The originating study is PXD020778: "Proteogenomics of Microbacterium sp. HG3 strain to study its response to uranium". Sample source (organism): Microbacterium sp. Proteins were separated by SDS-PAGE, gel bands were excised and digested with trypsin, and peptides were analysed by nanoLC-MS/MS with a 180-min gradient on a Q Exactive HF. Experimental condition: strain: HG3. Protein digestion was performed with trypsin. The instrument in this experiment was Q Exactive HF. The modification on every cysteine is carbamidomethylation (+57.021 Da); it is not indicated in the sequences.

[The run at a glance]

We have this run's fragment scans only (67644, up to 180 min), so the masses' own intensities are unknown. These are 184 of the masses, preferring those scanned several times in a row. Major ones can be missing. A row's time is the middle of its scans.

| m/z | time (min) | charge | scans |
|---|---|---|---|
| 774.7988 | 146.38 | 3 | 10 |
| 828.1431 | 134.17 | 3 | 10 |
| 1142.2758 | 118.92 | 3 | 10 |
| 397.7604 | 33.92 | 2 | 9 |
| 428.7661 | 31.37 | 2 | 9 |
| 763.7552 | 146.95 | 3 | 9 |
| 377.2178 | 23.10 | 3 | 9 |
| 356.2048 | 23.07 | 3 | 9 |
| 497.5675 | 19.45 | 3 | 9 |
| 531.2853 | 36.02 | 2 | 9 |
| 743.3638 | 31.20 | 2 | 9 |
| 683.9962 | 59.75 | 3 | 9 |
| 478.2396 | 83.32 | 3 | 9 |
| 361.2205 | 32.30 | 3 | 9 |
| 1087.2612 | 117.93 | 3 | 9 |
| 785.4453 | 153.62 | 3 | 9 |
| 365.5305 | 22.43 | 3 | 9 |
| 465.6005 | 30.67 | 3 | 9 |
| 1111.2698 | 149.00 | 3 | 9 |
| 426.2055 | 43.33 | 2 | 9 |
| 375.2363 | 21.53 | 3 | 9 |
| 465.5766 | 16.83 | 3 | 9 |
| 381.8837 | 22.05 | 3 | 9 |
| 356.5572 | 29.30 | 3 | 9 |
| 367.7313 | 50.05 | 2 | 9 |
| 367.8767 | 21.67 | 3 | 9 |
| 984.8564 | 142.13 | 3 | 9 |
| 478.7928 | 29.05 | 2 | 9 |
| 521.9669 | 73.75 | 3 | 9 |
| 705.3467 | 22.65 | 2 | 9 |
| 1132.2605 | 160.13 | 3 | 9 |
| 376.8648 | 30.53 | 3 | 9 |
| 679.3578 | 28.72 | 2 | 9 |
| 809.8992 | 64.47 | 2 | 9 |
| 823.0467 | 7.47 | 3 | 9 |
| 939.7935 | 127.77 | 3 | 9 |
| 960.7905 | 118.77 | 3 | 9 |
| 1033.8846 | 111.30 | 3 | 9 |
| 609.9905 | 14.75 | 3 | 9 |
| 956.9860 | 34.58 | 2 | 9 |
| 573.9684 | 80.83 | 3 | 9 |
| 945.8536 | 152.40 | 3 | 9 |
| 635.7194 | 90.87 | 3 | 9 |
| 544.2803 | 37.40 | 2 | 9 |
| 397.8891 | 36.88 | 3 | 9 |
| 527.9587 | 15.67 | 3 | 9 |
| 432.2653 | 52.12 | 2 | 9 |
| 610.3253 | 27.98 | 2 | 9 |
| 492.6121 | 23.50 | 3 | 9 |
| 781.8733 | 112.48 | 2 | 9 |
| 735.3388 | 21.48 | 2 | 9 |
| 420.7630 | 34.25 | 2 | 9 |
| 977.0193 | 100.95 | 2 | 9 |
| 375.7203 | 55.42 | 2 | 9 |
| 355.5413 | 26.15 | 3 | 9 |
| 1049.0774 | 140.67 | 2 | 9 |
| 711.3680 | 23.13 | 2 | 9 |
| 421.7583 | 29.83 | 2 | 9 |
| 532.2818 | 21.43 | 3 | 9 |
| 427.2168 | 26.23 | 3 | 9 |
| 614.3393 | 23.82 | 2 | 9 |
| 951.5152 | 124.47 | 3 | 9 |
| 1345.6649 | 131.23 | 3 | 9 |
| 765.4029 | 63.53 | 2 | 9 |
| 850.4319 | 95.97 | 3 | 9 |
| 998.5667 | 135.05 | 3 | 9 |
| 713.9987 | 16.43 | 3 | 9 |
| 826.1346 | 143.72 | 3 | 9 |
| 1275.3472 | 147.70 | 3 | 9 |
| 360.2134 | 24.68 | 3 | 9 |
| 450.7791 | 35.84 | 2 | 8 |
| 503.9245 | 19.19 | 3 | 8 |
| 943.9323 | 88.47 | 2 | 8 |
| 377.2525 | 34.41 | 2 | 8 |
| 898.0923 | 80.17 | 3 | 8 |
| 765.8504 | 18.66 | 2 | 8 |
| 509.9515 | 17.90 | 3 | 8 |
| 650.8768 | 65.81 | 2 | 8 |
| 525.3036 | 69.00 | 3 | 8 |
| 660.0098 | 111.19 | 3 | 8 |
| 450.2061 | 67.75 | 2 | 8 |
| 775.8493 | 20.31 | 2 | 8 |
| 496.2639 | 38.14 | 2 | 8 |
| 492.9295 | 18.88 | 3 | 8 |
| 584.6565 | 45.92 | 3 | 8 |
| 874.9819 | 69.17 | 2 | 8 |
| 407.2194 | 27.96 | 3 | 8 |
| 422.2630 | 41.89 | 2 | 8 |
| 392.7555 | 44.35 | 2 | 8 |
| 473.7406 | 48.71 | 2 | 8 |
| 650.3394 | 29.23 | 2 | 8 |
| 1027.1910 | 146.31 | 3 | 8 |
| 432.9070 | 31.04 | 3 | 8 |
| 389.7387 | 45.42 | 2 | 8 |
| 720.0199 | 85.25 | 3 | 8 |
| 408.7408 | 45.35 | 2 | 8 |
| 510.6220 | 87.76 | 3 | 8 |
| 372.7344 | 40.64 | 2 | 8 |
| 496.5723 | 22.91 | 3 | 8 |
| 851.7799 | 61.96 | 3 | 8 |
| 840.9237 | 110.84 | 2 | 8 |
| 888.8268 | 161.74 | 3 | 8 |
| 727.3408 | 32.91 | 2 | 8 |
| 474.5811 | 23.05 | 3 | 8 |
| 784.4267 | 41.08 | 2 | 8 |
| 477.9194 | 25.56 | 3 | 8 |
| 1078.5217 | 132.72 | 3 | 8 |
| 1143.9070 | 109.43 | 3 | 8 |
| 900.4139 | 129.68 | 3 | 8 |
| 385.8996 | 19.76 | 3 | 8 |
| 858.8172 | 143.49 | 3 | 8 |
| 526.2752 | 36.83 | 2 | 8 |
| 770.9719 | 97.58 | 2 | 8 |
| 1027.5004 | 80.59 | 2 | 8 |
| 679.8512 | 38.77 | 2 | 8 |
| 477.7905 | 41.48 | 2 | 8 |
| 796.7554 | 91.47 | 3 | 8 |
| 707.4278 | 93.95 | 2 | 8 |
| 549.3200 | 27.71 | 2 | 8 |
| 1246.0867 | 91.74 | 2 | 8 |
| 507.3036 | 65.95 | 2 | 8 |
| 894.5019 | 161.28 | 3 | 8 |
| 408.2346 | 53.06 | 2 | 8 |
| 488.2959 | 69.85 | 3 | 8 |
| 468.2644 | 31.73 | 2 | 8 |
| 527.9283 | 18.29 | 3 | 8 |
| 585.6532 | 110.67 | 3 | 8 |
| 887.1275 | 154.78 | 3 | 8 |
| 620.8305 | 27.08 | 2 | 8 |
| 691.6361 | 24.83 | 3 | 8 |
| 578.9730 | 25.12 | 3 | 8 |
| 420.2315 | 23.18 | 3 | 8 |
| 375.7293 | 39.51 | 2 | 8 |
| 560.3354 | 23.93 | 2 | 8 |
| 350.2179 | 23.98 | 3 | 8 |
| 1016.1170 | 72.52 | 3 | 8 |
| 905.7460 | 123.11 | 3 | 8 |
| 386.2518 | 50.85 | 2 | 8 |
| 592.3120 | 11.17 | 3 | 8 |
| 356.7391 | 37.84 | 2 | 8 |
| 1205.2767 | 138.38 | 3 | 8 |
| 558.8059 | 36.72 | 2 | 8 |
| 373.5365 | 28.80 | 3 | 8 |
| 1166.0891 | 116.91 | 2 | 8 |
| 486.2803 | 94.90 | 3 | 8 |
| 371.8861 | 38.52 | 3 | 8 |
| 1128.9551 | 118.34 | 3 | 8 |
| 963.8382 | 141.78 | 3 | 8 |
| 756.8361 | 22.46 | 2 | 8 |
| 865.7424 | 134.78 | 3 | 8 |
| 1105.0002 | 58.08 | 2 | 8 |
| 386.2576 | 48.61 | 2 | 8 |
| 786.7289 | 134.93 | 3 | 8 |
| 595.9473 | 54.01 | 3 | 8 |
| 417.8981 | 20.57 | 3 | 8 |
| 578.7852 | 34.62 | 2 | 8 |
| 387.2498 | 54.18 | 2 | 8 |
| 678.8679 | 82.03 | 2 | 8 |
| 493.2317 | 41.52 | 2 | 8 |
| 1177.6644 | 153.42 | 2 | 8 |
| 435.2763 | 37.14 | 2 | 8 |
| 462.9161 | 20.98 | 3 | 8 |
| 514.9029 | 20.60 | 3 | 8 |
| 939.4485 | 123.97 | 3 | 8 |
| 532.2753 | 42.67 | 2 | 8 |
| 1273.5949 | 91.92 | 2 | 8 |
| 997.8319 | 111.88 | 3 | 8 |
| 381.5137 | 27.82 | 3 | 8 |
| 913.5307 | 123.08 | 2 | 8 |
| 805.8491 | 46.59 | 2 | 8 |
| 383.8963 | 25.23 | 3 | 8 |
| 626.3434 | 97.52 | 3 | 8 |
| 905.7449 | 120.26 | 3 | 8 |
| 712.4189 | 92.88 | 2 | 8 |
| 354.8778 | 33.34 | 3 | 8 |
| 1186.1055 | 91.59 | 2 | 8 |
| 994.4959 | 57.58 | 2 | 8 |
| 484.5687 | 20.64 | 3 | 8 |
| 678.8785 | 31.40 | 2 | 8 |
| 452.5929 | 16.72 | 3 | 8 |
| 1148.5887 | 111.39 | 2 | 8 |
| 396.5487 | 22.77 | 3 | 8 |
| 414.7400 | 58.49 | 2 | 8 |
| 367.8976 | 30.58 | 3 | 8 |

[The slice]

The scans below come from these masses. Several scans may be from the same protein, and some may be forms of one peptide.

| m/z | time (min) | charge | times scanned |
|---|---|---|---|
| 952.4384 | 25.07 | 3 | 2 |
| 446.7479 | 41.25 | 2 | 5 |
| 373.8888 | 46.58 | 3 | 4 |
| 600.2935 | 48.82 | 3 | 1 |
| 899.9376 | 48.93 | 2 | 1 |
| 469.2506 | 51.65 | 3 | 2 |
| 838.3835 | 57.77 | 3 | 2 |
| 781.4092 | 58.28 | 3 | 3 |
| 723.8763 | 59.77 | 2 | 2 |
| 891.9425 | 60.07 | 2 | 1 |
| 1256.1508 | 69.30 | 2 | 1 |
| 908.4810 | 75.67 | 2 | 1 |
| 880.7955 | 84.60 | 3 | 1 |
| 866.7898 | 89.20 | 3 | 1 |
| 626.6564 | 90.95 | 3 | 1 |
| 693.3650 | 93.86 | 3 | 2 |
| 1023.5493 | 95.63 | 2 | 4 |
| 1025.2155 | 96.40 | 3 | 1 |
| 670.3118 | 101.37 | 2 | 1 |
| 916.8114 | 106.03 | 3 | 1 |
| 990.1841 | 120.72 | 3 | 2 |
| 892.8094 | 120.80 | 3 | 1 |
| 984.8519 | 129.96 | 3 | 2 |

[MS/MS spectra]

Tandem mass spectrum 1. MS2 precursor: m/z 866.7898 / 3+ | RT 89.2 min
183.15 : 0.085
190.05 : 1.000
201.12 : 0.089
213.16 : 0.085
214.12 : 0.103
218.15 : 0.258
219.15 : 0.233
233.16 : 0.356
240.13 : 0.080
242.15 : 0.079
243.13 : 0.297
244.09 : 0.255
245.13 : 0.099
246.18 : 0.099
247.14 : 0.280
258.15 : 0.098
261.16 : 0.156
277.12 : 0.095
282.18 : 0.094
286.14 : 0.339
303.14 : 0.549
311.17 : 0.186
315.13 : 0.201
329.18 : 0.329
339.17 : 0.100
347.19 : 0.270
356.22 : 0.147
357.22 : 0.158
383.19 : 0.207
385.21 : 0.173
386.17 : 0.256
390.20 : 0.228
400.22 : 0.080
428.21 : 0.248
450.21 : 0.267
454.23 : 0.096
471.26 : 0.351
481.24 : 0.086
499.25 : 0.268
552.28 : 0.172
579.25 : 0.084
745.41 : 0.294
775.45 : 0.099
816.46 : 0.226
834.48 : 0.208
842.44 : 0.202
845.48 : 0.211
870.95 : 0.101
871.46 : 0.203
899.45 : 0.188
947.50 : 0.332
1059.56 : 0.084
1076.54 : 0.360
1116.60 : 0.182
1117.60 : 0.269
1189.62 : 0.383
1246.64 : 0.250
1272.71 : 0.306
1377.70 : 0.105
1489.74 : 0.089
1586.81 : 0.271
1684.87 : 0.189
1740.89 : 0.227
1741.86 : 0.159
Suggested sequence: AAAN(+0.98)GIVFIGPPSNVLEMAGNKVEAK - fairly confident
Peak identities: 218.15: y2+; 347.19: y3+; 745.41: y7+; 816.46: y8+; 947.50: y9+; 1076.54: y10+; 1189.62: y11+; 1489.74: y14+; 1586.81: y15+; 842.44: y16++; 1740.89: y17+; 870.95: y17++; 214.12: b3+; 386.17: b5+; 499.25: b6+; 201.12: y2-NH3+; 329.18: y3-H2O+; 400.22: y8-NH3++; 481.24: b6-H2O+; 1117.60: b23-H2O++; 471.26: a6+; 244.09: int. AN(+0.98)G; 286.14: int. N(+0.98)GI; 315.13: int. AAN(+0.98)G; 339.17: int. GPPS; 385.21: int. N(+0.98)GIV; 871.46: y17++ 13C

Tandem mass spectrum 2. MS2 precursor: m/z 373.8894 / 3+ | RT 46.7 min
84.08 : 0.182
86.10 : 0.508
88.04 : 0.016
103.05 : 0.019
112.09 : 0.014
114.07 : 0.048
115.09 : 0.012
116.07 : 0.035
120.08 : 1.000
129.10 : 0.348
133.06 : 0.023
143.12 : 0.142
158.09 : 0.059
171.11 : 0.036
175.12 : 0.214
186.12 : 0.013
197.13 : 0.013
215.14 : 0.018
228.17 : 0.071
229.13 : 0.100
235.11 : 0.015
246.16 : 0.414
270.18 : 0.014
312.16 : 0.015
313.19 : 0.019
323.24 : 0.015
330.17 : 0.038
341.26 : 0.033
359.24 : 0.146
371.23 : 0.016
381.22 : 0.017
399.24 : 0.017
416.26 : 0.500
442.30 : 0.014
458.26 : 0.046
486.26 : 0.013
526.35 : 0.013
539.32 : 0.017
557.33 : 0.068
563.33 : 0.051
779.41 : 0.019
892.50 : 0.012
Suggested sequence: VKITDFGIAR - confident
Protein: non-specific serine/threonine protein kinase (MLI01_01250, A0A4Y4B424, Microbacterium maritypicum)
Peak identities: 175.12: y1+; 246.16: y2+; 359.24: y3+; 416.26: y4+; 563.33: y5+; 779.41: y7+; 228.17: b2+; 341.26: b3+; 442.30: b4+; 557.33: b5+; 158.09: y1-NH3+; 229.13: y2-NH3+; 399.24: y4-NH3+; 323.24: b3-H2O+; 539.32: b5-H2O+; 143.12: int. GI-CO; 171.11: int. GI; 197.13: int. IT-H2O; 215.14: int. IT; 312.16: int. ITD-H2O; 330.17: int. ITD; 458.26: int. KITD; 84.08: imm. K-NH3; 86.10: imm. L/I; 88.04: imm. D; 112.09: imm. R-NH3; 120.08: imm. F

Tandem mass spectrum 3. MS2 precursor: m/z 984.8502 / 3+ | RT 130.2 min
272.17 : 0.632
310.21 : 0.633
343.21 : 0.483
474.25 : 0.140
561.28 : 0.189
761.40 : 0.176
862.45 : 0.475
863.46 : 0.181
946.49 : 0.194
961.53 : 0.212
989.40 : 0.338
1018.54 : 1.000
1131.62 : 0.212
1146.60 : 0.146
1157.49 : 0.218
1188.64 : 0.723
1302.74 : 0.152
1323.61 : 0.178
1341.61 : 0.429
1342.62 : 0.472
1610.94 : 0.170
Suggested sequence: SVGVCGEAGGDPALAPVLIGLGVTSLSMAPR picked at isotope +1 - fairly confident
Peak identities: 272.17: y2+; 343.21: y3+; 474.25: y4+; 561.28: y5+; 761.40: y7+; 862.45: y8+; 961.53: y9+; 1018.54: y10+; 1131.62: y11+; 1188.64: y12+; 1610.94: y16+; 989.40: b11+; 1157.49: b13+; 1341.61: b15+; 1323.61: b15-H2O+; 310.21: int. PVL; 1342.62: b15+ 13C

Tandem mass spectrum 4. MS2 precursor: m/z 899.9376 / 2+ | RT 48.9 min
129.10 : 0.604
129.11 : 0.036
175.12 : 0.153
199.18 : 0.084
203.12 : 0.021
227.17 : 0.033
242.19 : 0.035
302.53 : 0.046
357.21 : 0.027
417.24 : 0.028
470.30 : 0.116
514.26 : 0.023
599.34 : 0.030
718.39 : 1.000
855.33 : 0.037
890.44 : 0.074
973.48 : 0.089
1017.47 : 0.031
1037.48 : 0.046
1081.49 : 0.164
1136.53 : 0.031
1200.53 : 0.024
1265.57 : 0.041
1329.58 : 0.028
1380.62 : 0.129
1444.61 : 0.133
Suggested sequence: ILKDEYM(+15.99)GDPGFLER - confident
Protein: non-specific serine/threonine protein kinase (MLI01_01250, A0A4Y4B424, Microbacterium maritypicum)
Peak identities: 175.12: y1+; 417.24: y3+; 718.39: y6+; 890.44: y8+; 1037.48: y9+; 1200.53: y10+; 1329.58: y11+; 1444.61: y12+; 227.17: b2+; 470.30: b4+; 599.34: b5+; 1081.49: b9+; 973.48: y9-CH4SO+; 1136.53: y10-CH4SO+; 199.18: a2+; 242.19: int. LK; 357.21: int. LKD; 129.11: imm. R

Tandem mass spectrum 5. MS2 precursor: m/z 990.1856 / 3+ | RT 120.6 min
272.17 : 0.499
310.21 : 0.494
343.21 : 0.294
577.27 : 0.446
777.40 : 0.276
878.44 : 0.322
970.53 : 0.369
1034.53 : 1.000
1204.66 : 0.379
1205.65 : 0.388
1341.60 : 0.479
Suggested sequence: SVGVCGEAGGDPALAPVLIGLGVTSLSM(+15.99)APR picked at isotope +1 - fairly confident
Peak identities: 272.17: y2+; 343.21: y3+; 577.27: y5+; 777.40: y7+; 878.44: y8+; 1034.53: y10+; 1204.66: y12+; 1341.60: b15+; 970.53: y10-CH4SO+; 310.21: int. PVL

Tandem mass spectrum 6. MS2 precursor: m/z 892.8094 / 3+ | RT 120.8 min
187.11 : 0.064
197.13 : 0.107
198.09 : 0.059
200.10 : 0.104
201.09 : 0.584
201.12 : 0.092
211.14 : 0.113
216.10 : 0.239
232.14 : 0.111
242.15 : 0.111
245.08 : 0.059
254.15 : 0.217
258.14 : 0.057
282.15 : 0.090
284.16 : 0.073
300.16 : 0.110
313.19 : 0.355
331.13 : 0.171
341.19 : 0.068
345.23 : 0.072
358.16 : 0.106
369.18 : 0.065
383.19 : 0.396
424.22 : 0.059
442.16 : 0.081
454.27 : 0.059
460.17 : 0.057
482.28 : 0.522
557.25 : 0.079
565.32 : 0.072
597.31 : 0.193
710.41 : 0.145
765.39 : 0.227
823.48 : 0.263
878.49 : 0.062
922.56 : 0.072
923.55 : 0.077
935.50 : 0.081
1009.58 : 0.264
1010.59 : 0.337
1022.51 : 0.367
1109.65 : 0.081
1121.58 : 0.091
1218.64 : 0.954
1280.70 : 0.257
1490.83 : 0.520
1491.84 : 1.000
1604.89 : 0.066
Suggested sequence: EAVSQDELQALPLGDVSVLLDHLGR picked at isotope +2 - confident
Peak identities: 232.14: y2+; 345.23: y3+; 482.28: y4+; 597.31: y5+; 710.41: y6+; 823.48: y7+; 922.56: y8+; 1009.58: y9+; 1280.70: y12+; 1490.83: y14+; 201.09: b2+; 300.16: b3+; 282.15: b3-H2O+; 369.18: b4-H2O+; 258.14: int. AVS; 313.19: int. LQA; 331.13: int. SQD; 358.16: int. DEL; 383.19: int. PLGD; 460.17: int. SQDE; 923.55: y8+ 13C; 1010.59: y9+ 13C; 1491.84: y14+ 13C

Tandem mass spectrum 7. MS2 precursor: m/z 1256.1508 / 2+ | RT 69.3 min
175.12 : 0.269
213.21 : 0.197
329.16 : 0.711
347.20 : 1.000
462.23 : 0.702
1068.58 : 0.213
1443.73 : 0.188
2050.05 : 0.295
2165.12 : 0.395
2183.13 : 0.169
Suggested sequence: RGDLNSAAIAVPAIATGGIAGGDDATR picked at isotope +1 - tentative
Protein: non-specific serine/threonine protein kinase (MLI01_01250, A0A4Y4B424, Microbacterium maritypicum), if the peptide is right
Peak identities: 175.12: y1+; 347.20: y3+; 462.23: y4+; 329.16: b3+; 1068.58: b11+; 2165.12: y24-NH3+

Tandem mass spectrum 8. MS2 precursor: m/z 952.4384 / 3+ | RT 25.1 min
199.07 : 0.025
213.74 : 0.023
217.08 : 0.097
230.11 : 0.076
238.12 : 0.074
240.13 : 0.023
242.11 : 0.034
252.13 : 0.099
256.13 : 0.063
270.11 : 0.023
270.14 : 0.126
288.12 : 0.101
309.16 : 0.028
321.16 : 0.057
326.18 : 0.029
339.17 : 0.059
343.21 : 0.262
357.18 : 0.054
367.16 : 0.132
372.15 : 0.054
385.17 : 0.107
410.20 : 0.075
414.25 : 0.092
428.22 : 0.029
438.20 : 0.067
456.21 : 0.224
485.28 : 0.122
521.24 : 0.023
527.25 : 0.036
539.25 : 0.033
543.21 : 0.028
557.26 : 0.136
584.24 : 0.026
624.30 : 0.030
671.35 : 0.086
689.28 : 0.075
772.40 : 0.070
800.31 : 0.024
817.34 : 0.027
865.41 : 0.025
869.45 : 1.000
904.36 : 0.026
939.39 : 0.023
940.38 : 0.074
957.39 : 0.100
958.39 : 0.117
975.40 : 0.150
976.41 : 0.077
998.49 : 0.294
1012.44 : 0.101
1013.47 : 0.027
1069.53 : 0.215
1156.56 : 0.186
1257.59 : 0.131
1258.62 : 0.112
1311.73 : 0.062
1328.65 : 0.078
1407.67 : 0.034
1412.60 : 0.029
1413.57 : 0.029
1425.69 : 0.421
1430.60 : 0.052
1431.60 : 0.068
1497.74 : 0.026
Suggested sequence: SETQNEQSAPASEAPATSAEPTGEAAPAR - confident
Peak identities: 343.21: y3+; 414.25: y4+; 485.28: y5+; 671.35: y7+; 772.40: y8+; 869.45: y9+; 998.49: y10+; 1069.53: y11+; 1156.56: y12+; 1257.59: y13+; 1328.65: y14+; 1425.69: y15+; 217.08: b2+; 689.28: b6+; 817.34: b7+; 904.36: b8+; 975.40: b9+; 1430.60: b14+; 326.18: y3-NH3+; 1407.67: y15-H2O+; 199.07: b2-H2O+; 543.21: b5-NH3+; 800.31: b7-NH3+; 957.39: b9-H2O+; 958.39: b9-NH3+; 1412.60: b14-H2O+; 1413.57: b14-NH3+; 230.11: int. TQ; 238.12: int. SAP-H2O; 240.13: int. APA; 252.13: int. PAT-H2O; 256.13: int. SAP; 270.14: int. PAT; 288.12: int. ASE; 357.18: int. PATS; 372.15: int. QNE; 385.17: int. PASE; 456.21: int. PASEA; 527.25: int. PTGEAA; 557.26: int. PATSAE; 1431.60: b14+ 13C

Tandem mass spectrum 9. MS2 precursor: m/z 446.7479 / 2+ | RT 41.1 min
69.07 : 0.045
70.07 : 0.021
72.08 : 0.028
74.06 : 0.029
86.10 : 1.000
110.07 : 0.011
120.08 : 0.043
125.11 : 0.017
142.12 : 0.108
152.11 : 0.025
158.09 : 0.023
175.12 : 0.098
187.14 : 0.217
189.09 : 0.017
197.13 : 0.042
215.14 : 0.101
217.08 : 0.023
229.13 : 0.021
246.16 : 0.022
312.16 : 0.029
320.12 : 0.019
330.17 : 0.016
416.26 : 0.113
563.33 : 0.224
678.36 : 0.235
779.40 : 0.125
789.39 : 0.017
Relative to scan 2, the neutral mass is about 227.17 Da lighter. The peaks in common include scan 2's y1+, y2+, y4+, y5+ and y7+. Moved by the same mass: that scan's b4+ to 215.14 (b2+ here), b5+ to 330.17 (b3+ here).
Suggested sequence: ITDFGIAR - confident
Protein: non-specific serine/threonine protein kinase (MLI01_01250, A0A4Y4B424, Microbacterium maritypicum)
Peak identities: 175.12: y1+; 246.16: y2+; 416.26: y4+; 563.33: y5+; 678.36: y6+; 779.40: y7+; 215.14: b2+; 330.17: b3+; 158.09: y1-NH3+; 229.13: y2-NH3+; 197.13: b2-H2O+; 312.16: b3-H2O+; 187.14: a2+; 189.09: int. TD-CO; 217.08: int. TD; 320.12: int. DFG; 74.06: imm. T; 86.10: imm. L/I; 120.08: imm. F

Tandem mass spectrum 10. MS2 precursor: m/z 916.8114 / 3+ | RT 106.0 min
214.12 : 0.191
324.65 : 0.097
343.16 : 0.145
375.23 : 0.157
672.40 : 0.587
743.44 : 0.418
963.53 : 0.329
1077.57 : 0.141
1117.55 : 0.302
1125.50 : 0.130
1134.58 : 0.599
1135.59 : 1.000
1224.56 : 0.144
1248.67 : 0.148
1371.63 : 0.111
Suggested sequence: VNEPLAVADDDVFLLGNGYAPTVTVR picked at isotope +3 - leaning; else VNEPLAVADDDVFLLGN(+0.98)GYAPTVTVR picked at isotope +2 - doubtful
The 1 Da shift has two readings: isotope or deamidation.
Peak identities, taking the likeliest candidate: 375.23: y3+; 672.40: y6+; 743.44: y7+; 963.53: y9+; 1077.57: y10+; 1134.58: y11+; 214.12: b2+; 343.16: b3+; 1135.59: y11+ 13C

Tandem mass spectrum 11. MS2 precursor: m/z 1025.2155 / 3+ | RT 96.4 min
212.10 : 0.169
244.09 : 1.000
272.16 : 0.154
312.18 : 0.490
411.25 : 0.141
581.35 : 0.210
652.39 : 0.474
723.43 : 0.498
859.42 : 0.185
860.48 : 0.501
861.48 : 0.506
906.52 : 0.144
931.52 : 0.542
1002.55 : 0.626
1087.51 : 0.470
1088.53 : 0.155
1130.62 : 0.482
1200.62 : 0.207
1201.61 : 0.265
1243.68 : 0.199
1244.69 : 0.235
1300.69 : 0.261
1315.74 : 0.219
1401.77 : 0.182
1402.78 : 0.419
Suggested sequence: DGALSADKTLDIVAQTASALQAAHAAGLVHR picked at isotope +2 - confident
Protein: non-specific serine/threonine protein kinase (MLI01_01250, A0A4Y4B424, Microbacterium maritypicum)
Peak identities: 312.18: y2+; 411.25: y3+; 581.35: y5+; 652.39: y6+; 723.43: y7+; 860.48: y8+; 931.52: y9+; 1002.55: y10+; 1130.62: y11+; 1243.68: y12+; 1401.77: y14+; 244.09: b3+; 859.42: b9+; 1087.51: b11+; 1200.62: b12+; 1201.61: b25-H2O++; 272.16: int. ALS; 861.48: y8+ 13C; 1244.69: y12+ 13C; 1402.78: y14+ 13C

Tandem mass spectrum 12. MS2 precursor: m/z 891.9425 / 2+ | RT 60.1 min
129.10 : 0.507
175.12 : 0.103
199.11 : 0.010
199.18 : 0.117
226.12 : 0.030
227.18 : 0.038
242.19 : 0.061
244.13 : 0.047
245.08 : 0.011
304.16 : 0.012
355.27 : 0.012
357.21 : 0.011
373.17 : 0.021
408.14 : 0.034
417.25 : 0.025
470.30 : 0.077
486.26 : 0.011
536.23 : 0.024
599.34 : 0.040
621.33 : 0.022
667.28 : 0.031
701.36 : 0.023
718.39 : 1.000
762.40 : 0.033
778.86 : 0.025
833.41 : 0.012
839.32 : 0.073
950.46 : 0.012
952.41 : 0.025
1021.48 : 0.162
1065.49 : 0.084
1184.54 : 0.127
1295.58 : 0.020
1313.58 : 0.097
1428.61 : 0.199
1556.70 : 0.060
Relative to scan 4, the neutral mass is about 15.99 Da lighter. The peaks in common include scan 4's b2+, b4+, b5+, y1+, y3+ and y6+. Shifted by that mass: scan 4's b9+ to 1065.49, y9+ to 1021.48, y10+ to 1184.54, y11+ to 1313.58, y12+ to 1428.61.
Suggested sequence: ILKDEYMGDPGFLER - confident
Protein: non-specific serine/threonine protein kinase (MLI01_01250, A0A4Y4B424, Microbacterium maritypicum)
Peak identities: 175.12: y1+; 304.16: y2+; 417.25: y3+; 621.33: y5+; 718.39: y6+; 833.41: y7+; 1021.48: y9+; 1184.54: y10+; 1313.58: y11+; 1428.61: y12+; 1556.70: y13+; 778.86: y13++; 227.18: b2+; 355.27: b3+; 470.30: b4+; 599.34: b5+; 762.40: b6+; 950.46: b8+; 1065.49: b9+; 701.36: y6-NH3+; 1295.58: y11-H2O+; 199.18: a2+; 242.19: int. LK; 244.13: int. KD; 245.08: int. DE; 357.21: int. LKD; 373.17: int. KDE; 408.14: int. DEY; 486.26: int. LKDE; 536.23: int. KDEY

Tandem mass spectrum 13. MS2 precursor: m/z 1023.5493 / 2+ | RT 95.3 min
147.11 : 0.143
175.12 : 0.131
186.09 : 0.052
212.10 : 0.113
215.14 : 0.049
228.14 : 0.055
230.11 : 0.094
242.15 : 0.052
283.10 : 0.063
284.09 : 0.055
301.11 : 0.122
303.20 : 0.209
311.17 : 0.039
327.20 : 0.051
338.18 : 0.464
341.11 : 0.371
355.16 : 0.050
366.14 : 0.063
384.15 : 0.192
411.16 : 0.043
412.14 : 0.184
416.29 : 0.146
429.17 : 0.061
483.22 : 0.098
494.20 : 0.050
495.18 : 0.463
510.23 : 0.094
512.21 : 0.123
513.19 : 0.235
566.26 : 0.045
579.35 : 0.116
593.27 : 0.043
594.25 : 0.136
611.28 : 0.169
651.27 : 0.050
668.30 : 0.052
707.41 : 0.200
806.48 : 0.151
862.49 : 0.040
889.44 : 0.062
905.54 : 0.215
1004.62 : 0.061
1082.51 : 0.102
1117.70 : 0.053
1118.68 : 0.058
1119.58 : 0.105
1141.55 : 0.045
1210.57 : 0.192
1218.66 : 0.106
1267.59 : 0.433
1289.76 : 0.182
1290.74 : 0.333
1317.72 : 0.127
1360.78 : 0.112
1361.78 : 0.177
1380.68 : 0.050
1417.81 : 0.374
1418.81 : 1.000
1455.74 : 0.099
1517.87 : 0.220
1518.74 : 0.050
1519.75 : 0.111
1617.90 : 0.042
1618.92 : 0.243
Suggested sequence: QGDGATVGAGDLVVVQYLGVK - confident
Peak identities: 147.11: y1+; 303.20: y3+; 416.29: y4+; 579.35: y5+; 707.41: y6+; 806.48: y7+; 905.54: y8+; 1004.62: y9+; 1117.70: y10+; 1360.78: y13+; 1417.81: y14+; 186.09: b2+; 301.11: b3+; 429.17: b5+; 1141.55: b13+; 283.10: b3-H2O+; 284.09: b3-NH3+; 341.11: b4-NH3+; 411.16: b5-H2O+; 412.14: b5-NH3+; 512.21: b6-H2O+; 513.19: b6-NH3+; 611.28: b7-H2O+; 668.30: b8-H2O+; 212.10: int. GAT-H2O; 228.14: int. VGA; 230.11: int. GAT; 327.20: int. VVQ; 1361.78: y13+ 13C
Further peaks fit a co-eluting peptide: LQLAHVAEAQGVVAAETIGGAETQTLGDYR, charge 3, m/z 1023.52; its peaks: 175.12: y1+; 242.15: b2+; 338.18: y2+; 510.23: y4+; 1082.51: y9+; 1210.57: y11+; 1267.59: y12+; 1380.68: y13+

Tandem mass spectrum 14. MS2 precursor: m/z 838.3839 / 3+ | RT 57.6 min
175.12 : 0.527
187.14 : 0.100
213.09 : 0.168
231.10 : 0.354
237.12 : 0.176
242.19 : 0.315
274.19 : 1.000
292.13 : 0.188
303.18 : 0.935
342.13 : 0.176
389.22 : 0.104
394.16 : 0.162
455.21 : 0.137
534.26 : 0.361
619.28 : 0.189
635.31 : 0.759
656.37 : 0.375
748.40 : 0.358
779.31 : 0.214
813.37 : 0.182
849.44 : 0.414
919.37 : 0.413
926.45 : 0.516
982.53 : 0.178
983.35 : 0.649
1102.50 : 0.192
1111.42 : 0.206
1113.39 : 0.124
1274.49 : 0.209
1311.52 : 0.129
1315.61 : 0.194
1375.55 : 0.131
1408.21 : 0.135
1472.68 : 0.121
Suggested sequence: IADAEGQQLIVTYQGM(+15.99)CSGGDQR - fairly confident
Protein: non-specific serine/threonine protein kinase (MLI01_01250, A0A4Y4B424, Microbacterium maritypicum)
Peak identities: 175.12: y1+; 303.18: y2+; 619.28: y6+; 779.31: y7+; 983.35: y9+; 1111.42: y10+; 1274.49: y11+; 1375.55: y12+; 813.37: b8+; 926.45: b9+; 919.37: y9-CH4SO+

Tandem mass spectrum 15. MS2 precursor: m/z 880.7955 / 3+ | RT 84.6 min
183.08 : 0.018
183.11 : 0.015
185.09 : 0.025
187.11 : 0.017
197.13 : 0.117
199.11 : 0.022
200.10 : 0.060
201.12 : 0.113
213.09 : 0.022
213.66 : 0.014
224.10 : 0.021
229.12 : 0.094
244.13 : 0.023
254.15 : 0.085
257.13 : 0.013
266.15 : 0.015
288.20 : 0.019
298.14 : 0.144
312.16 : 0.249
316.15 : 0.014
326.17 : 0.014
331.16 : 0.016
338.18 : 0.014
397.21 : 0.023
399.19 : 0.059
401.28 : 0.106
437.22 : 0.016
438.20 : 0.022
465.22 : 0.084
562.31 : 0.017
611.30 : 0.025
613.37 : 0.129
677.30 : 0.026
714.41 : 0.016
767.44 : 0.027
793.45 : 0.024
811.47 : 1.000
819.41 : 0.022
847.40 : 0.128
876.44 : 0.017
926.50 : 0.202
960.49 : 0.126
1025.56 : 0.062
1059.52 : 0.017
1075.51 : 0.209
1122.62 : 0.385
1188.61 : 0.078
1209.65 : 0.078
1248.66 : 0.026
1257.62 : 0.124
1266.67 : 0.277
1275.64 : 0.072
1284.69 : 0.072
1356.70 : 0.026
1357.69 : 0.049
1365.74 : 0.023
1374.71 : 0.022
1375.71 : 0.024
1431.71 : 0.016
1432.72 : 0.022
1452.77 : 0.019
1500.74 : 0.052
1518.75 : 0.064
Suggested sequence: AQQHPDGLIDLSVGSPVDPTPDIIR - confident
Peak identities: 288.20: y2+; 401.28: y3+; 613.37: y5+; 714.41: y6+; 811.47: y7+; 926.50: y8+; 1025.56: y9+; 1122.62: y10+; 1209.65: y11+; 1266.67: y12+; 1365.74: y13+; 1452.77: y14+; 200.10: b2+; 465.22: b4+; 677.30: b6+; 847.40: b8+; 960.49: b9+; 1075.51: b10+; 1188.61: b11+; 1275.64: b12+; 1374.71: b13+; 1431.71: b14+; 1518.75: b15+; 793.45: y7-H2O+; 1248.66: y12-H2O+; 183.08: b2-NH3+; 1257.62: b12-H2O+; 1356.70: b13-H2O+; 1357.69: b13-NH3+; 1500.74: b15-H2O+; 437.22: a4+; 819.41: a8+; 183.11: int. LS-H2O; 185.09: int. SP; 187.11: int. SV; 197.13: int. PV; 199.11: int. PT; 201.12: int. LS; 213.09: int. PD; 229.12: int. ID; 244.13: int. SVG; 298.14: int. DLS-H2O; 312.16: int. PVD; 316.15: int. DLS; 326.17: int. PDI; 331.16: int. SVGS; 399.19: int. SPVD; 611.30: int. PDGLID; 1375.71: b13+ 13C; 1432.72: b14+ 13C

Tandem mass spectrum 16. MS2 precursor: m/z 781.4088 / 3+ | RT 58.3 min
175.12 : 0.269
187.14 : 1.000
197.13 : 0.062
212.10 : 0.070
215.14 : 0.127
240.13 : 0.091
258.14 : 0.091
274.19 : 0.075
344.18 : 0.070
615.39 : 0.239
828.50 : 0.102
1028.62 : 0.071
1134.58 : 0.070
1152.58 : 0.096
Suggested sequence: GTVVLDHSGSAQYAQNVEIVVR - fairly confident
Peak identities: 175.12: y1+; 274.19: y2+; 615.39: y5+; 828.50: y7+; 258.14: b3+; 1152.58: b12+; 1134.58: y21-NH3++; 240.13: b3-H2O+

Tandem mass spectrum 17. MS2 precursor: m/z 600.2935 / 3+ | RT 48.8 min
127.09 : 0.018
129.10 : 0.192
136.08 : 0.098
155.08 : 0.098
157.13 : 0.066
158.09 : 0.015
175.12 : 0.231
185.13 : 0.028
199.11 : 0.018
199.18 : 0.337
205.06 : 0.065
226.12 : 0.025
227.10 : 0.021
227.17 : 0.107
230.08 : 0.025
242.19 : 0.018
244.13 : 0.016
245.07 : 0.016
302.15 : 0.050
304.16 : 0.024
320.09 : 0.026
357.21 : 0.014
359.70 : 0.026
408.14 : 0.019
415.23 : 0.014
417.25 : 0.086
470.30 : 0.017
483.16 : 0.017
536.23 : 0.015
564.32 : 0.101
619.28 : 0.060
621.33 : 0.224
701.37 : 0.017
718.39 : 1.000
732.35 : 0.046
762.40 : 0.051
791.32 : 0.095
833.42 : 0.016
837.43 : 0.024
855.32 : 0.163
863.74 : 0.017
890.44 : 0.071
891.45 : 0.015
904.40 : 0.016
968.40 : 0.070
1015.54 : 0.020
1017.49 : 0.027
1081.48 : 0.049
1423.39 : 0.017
The same neutral mass as scan 4, in a different charge state and at about the same time. Shared peaks include that scan's b2+, b4+, b9+, y1+, y3+, y6+ and y8+.
Suggested sequence: ILKDEYM(+15.99)GDPGFLER - confident
Protein: non-specific serine/threonine protein kinase (MLI01_01250, A0A4Y4B424, Microbacterium maritypicum)
Peak identities: 175.12: y1+; 304.16: y2+; 417.25: y3+; 564.32: y4+; 621.33: y5+; 718.39: y6+; 359.70: y6++; 833.42: y7+; 890.44: y8+; 227.17: b2+; 470.30: b4+; 762.40: b6+; 1081.48: b9+; 158.09: y1-NH3+; 1017.49: b9-CH4SO+; 199.18: a2+; 127.09: int. PG-CO; 155.08: int. PG; 205.06: int. M(+15.99)G; 242.19: int. LK; 244.13: int. KD; 302.15: int. PGF; 320.09: int. M(+15.99)GD; 357.21: int. LKD; 408.14: int. DEY; 415.23: int. PGFL; 483.16: int. YM(+15.99)GD; 536.23: int. KDEY; 136.08: imm. Y

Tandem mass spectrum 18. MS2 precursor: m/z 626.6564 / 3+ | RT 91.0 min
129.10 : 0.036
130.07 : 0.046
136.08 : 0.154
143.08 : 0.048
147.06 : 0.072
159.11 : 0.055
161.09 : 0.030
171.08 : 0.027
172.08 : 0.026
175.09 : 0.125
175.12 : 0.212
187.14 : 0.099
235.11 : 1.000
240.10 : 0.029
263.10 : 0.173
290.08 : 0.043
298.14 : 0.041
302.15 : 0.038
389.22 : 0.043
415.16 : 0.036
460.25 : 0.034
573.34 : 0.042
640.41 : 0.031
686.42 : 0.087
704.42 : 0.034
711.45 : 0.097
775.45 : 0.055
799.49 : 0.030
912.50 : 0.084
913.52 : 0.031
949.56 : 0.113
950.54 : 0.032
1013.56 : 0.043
Suggested sequence: DFTSVDTVTHALM(+15.99)VAVR - fairly confident
Peak identities: 175.12: y1+; 704.42: y6+; 775.45: y7+; 912.50: y8+; 1013.56: y9+; 263.10: b2+; 640.41: y6-CH4SO+; 711.45: y7-CH4SO+; 949.56: y9-CH4SO+; 235.11: a2+
Further peaks fit a co-eluting peptide: QEAVFEDPYILIANQK, charge 3, m/z 626.66; its peaks: 389.22: y3+; 460.25: y4+; 573.34: y5+; 686.42: y6+

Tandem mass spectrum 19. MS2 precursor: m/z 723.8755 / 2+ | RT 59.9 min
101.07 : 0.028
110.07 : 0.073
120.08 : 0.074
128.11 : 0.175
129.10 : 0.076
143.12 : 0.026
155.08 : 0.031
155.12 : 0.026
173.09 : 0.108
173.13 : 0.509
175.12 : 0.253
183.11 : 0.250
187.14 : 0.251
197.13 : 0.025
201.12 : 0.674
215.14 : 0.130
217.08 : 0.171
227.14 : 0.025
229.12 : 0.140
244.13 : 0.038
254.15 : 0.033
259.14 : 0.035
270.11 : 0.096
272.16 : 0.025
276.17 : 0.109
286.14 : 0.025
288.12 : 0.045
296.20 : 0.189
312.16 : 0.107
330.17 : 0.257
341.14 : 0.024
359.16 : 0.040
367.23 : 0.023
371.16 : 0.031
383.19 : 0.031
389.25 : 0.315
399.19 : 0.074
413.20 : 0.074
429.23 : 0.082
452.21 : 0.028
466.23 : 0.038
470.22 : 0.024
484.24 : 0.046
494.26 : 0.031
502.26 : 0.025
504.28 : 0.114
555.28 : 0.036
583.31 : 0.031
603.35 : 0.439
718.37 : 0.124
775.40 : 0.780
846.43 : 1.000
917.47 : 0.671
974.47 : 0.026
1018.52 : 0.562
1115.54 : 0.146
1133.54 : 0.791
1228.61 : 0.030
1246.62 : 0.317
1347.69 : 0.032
Suggested sequence: VTIDTAAGDVDITR - confident
Peak identities: 175.12: y1+; 276.17: y2+; 389.25: y3+; 504.28: y4+; 603.35: y5+; 718.37: y6+; 775.40: y7+; 846.43: y8+; 917.47: y9+; 1018.52: y10+; 1133.54: y11+; 1246.62: y12+; 201.12: b2+; 429.23: b4+; 259.14: y2-NH3+; 1115.54: y11-H2O+; 1228.61: y12-H2O+; 183.11: b2-H2O+; 296.20: b3-H2O+; 583.31: b6-H2O+; 173.13: a2+; 155.08: int. TA-H2O; 173.09: int. TA; 187.14: int. TI-CO; 197.13: int. TI-H2O; 215.14: int. TI; 217.08: int. DT; 229.12: int. ID; 244.13: int. TAA; 270.11: int. DTA-H2O; 288.12: int. DTA; 312.16: int. TID-H2O; 330.17: int. TID; 359.16: int. DTAA

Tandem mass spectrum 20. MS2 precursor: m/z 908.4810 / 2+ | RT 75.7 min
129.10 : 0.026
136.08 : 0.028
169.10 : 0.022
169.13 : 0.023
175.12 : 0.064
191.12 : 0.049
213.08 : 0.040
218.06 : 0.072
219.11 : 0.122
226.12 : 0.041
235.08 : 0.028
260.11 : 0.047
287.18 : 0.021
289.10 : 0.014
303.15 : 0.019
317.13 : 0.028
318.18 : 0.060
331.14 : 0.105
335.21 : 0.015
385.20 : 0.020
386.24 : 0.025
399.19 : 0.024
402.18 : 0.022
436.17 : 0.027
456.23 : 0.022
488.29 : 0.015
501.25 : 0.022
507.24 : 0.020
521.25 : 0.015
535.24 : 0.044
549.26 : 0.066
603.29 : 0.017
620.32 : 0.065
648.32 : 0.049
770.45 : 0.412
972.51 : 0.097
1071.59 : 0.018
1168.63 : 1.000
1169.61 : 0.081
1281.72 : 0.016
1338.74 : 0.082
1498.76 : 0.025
Suggested sequence: AFVCGLPVSDPAAVSVAR - fairly confident
Peak identities: 175.12: y1+; 770.45: y8+; 972.51: y10+; 1071.59: y11+; 1168.63: y12+; 1281.72: y13+; 1338.74: y14+; 1498.76: y15+; 219.11: b2+; 318.18: b3+; 535.24: b5+; 648.32: b6+; 191.12: a2+; 507.24: a5+; 620.32: a6+; 169.10: int. PA; 218.06: int. CG; 260.11: int. VC; 317.13: int. VCG; 331.14: int. CGL; 399.19: int. PVSD

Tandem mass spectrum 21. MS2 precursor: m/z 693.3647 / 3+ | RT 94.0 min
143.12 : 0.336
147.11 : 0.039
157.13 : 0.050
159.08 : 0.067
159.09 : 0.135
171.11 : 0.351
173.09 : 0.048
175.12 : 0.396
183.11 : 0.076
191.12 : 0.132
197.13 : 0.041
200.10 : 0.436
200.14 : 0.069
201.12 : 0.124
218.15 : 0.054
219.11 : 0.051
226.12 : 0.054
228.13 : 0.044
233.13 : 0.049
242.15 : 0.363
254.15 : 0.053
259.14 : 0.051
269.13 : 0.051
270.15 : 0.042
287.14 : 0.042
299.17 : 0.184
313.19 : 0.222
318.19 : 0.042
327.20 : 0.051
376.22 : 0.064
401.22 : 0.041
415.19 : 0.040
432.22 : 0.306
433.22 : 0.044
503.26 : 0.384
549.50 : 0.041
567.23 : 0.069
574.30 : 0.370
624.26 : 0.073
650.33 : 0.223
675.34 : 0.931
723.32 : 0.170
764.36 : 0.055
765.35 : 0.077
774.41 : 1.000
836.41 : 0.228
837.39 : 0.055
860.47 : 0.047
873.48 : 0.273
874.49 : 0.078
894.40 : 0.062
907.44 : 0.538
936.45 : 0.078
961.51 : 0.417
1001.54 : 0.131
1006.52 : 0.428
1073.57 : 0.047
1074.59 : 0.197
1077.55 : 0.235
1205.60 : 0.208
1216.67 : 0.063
Suggested sequence: DAWGHGVLAVAQVVTAAGAER - confident
Peak identities: 175.12: y1+; 432.22: y4+; 503.26: y5+; 574.30: y6+; 675.34: y7+; 774.41: y8+; 873.48: y9+; 1001.54: y10+; 567.23: b5+; 624.26: b6+; 723.32: b7+; 836.41: b8+; 907.44: b9+; 1006.52: b10+; 1077.55: b11+; 1205.60: b12+; 287.14: y2-NH3+; 415.19: y4-NH3+; 159.08: a2+; 143.12: int. AV-CO; 171.11: int. AV; 173.09: int. TA; 183.11: int. VT-H2O; 200.10: int. AQ; 200.14: int. QV-CO; 201.12: int. VT; 228.13: int. QV; 242.15: int. AVA; 299.17: int. VAQ; 327.20: int. QVV; 159.09: imm. W

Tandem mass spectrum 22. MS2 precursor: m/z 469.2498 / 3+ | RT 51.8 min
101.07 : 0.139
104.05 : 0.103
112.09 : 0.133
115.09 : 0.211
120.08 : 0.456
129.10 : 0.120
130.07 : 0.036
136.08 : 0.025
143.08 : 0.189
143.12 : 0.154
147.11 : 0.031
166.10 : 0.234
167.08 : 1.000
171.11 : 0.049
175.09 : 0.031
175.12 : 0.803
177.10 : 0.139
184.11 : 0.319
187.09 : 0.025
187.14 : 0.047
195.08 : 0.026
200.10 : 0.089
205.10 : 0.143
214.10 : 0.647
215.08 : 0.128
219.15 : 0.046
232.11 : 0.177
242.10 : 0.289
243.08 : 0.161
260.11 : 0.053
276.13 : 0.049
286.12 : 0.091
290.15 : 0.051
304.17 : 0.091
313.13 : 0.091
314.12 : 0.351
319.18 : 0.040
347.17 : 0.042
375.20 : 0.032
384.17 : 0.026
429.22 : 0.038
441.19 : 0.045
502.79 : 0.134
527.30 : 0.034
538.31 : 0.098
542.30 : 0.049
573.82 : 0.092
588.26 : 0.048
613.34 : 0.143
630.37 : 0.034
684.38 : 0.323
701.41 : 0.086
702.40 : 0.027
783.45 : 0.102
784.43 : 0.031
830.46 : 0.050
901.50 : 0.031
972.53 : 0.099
Suggested sequence: QMAAGFVAALRDR - confident
Peak identities: 175.12: y1+; 290.15: y2+; 630.37: y5+; 701.41: y6+; 502.79: y9++; 538.31: y10++; 573.82: y11++; 260.11: b2+; 429.22: y3-NH3+; 542.30: y4-NH3+; 613.34: y5-NH3+; 684.38: y6-NH3+; 783.45: y7-NH3+; 242.10: b2-H2O+; 243.08: b2-NH3+; 313.13: b3-H2O+; 314.12: b3-NH3+; 384.17: b4-H2O+; 441.19: b5-H2O+; 588.26: b6-H2O+; 101.07: a1+; 232.11: a2+; 115.09: int. AA-CO; 143.08: int. AA; 143.12: int. VA-CO; 171.11: int. VA; 177.10: int. GF-CO; 200.10: int. AAG; 205.10: int. GF; 276.13: int. AGF; 304.17: int. GFV; 347.17: int. AAGF; 375.20: int. AGFV; 104.05: imm. M; 112.09: imm. R-NH3; 120.08: imm. F

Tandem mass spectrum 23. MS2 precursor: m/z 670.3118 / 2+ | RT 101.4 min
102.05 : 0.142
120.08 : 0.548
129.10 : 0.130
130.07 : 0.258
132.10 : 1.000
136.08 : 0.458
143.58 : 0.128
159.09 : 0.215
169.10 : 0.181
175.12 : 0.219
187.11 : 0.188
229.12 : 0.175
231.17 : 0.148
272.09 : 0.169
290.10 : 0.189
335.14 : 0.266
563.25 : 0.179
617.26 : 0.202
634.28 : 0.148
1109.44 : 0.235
Suggested sequence: YGNLDAWSSDVI - fairly confident
Peak identities: 132.10: y1+; 231.17: y2+; 335.14: b3+; 563.25: b5+; 634.28: b6+; 1109.44: b10+; 617.26: b6-NH3+; 229.12: int. LD; 272.09: int. SSD-H2O; 290.10: int. SSD; 136.08: imm. Y; 159.09: imm. W

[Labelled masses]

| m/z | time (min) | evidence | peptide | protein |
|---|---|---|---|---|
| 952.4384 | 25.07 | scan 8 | SETQNEQSAPASEAPATSAEPTGEAAPAR | - |
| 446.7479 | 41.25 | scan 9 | ITDFGIAR | non-specific serine/threonine protein kinase (A0A4Y4B424) |
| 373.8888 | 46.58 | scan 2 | VKITDFGIAR | non-specific serine/threonine protein kinase (A0A4Y4B424) |
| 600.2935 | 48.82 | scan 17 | ILKDEYM(+15.99)GDPGFLER | non-specific serine/threonine protein kinase (A0A4Y4B424) |
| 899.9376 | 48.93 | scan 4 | ILKDEYM(+15.99)GDPGFLER | non-specific serine/threonine protein kinase (A0A4Y4B424) |
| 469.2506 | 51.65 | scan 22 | QMAAGFVAALRDR | - |
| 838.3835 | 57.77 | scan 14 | IADAEGQQLIVTYQGM(+15.99)CSGGDQR | non-specific serine/threonine protein kinase (A0A4Y4B424) |
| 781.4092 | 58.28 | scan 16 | GTVVLDHSGSAQYAQNVEIVVR | - |
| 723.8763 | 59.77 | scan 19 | VTIDTAAGDVDITR | - |
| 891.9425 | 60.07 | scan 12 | ILKDEYMGDPGFLER | non-specific serine/threonine protein kinase (A0A4Y4B424) |
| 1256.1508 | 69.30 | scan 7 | RGDLNSAAIAVPAIATGGIAGGDDATR picked at isotope +1 (uncertain) | non-specific serine/threonine protein kinase (A0A4Y4B424), if the peptide is right |
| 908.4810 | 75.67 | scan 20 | AFVCGLPVSDPAAVSVAR | - |
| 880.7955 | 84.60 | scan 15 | AQQHPDGLIDLSVGSPVDPTPDIIR | - |
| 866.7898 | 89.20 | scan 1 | AAAN(+0.98)GIVFIGPPSNVLEMAGNKVEAK | - |
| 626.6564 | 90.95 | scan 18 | DFTSVDTVTHALM(+15.99)VAVR | - |
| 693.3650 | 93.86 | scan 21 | DAWGHGVLAVAQVVTAAGAER | - |
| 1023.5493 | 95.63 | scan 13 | QGDGATVGAGDLVVVQYLGVK | - |
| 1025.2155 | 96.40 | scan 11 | DGALSADKTLDIVAQTASALQAAHAAGLVHR picked at isotope +2 | non-specific serine/threonine protein kinase (A0A4Y4B424) |
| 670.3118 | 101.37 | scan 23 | YGNLDAWSSDVI | - |
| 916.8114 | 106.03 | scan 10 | VNEPLAVADDDVFLLGNGYAPTVTVR picked at isotope +3 (uncertain) | - |
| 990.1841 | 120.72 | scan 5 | SVGVCGEAGGDPALAPVLIGLGVTSLSM(+15.99)APR picked at isotope +1 | - |
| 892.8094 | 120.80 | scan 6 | EAVSQDELQALPLGDVSVLLDHLGR picked at isotope +2 | - |
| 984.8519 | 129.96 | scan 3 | SVGVCGEAGGDPALAPVLIGLGVTSLSMAPR picked at isotope +1 | - |

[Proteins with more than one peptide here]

- Scans 2, 4, 9, 11, 12, 14 and 17: 5 peptides of non-specific serine/threonine protein kinase (MLI01_01250, A0A4Y4B424, Microbacterium maritypicum). These scans cover residues 43-57, 105-135, 150-159 and 529-551 of its 578 residues. Scan 7 may belong here too.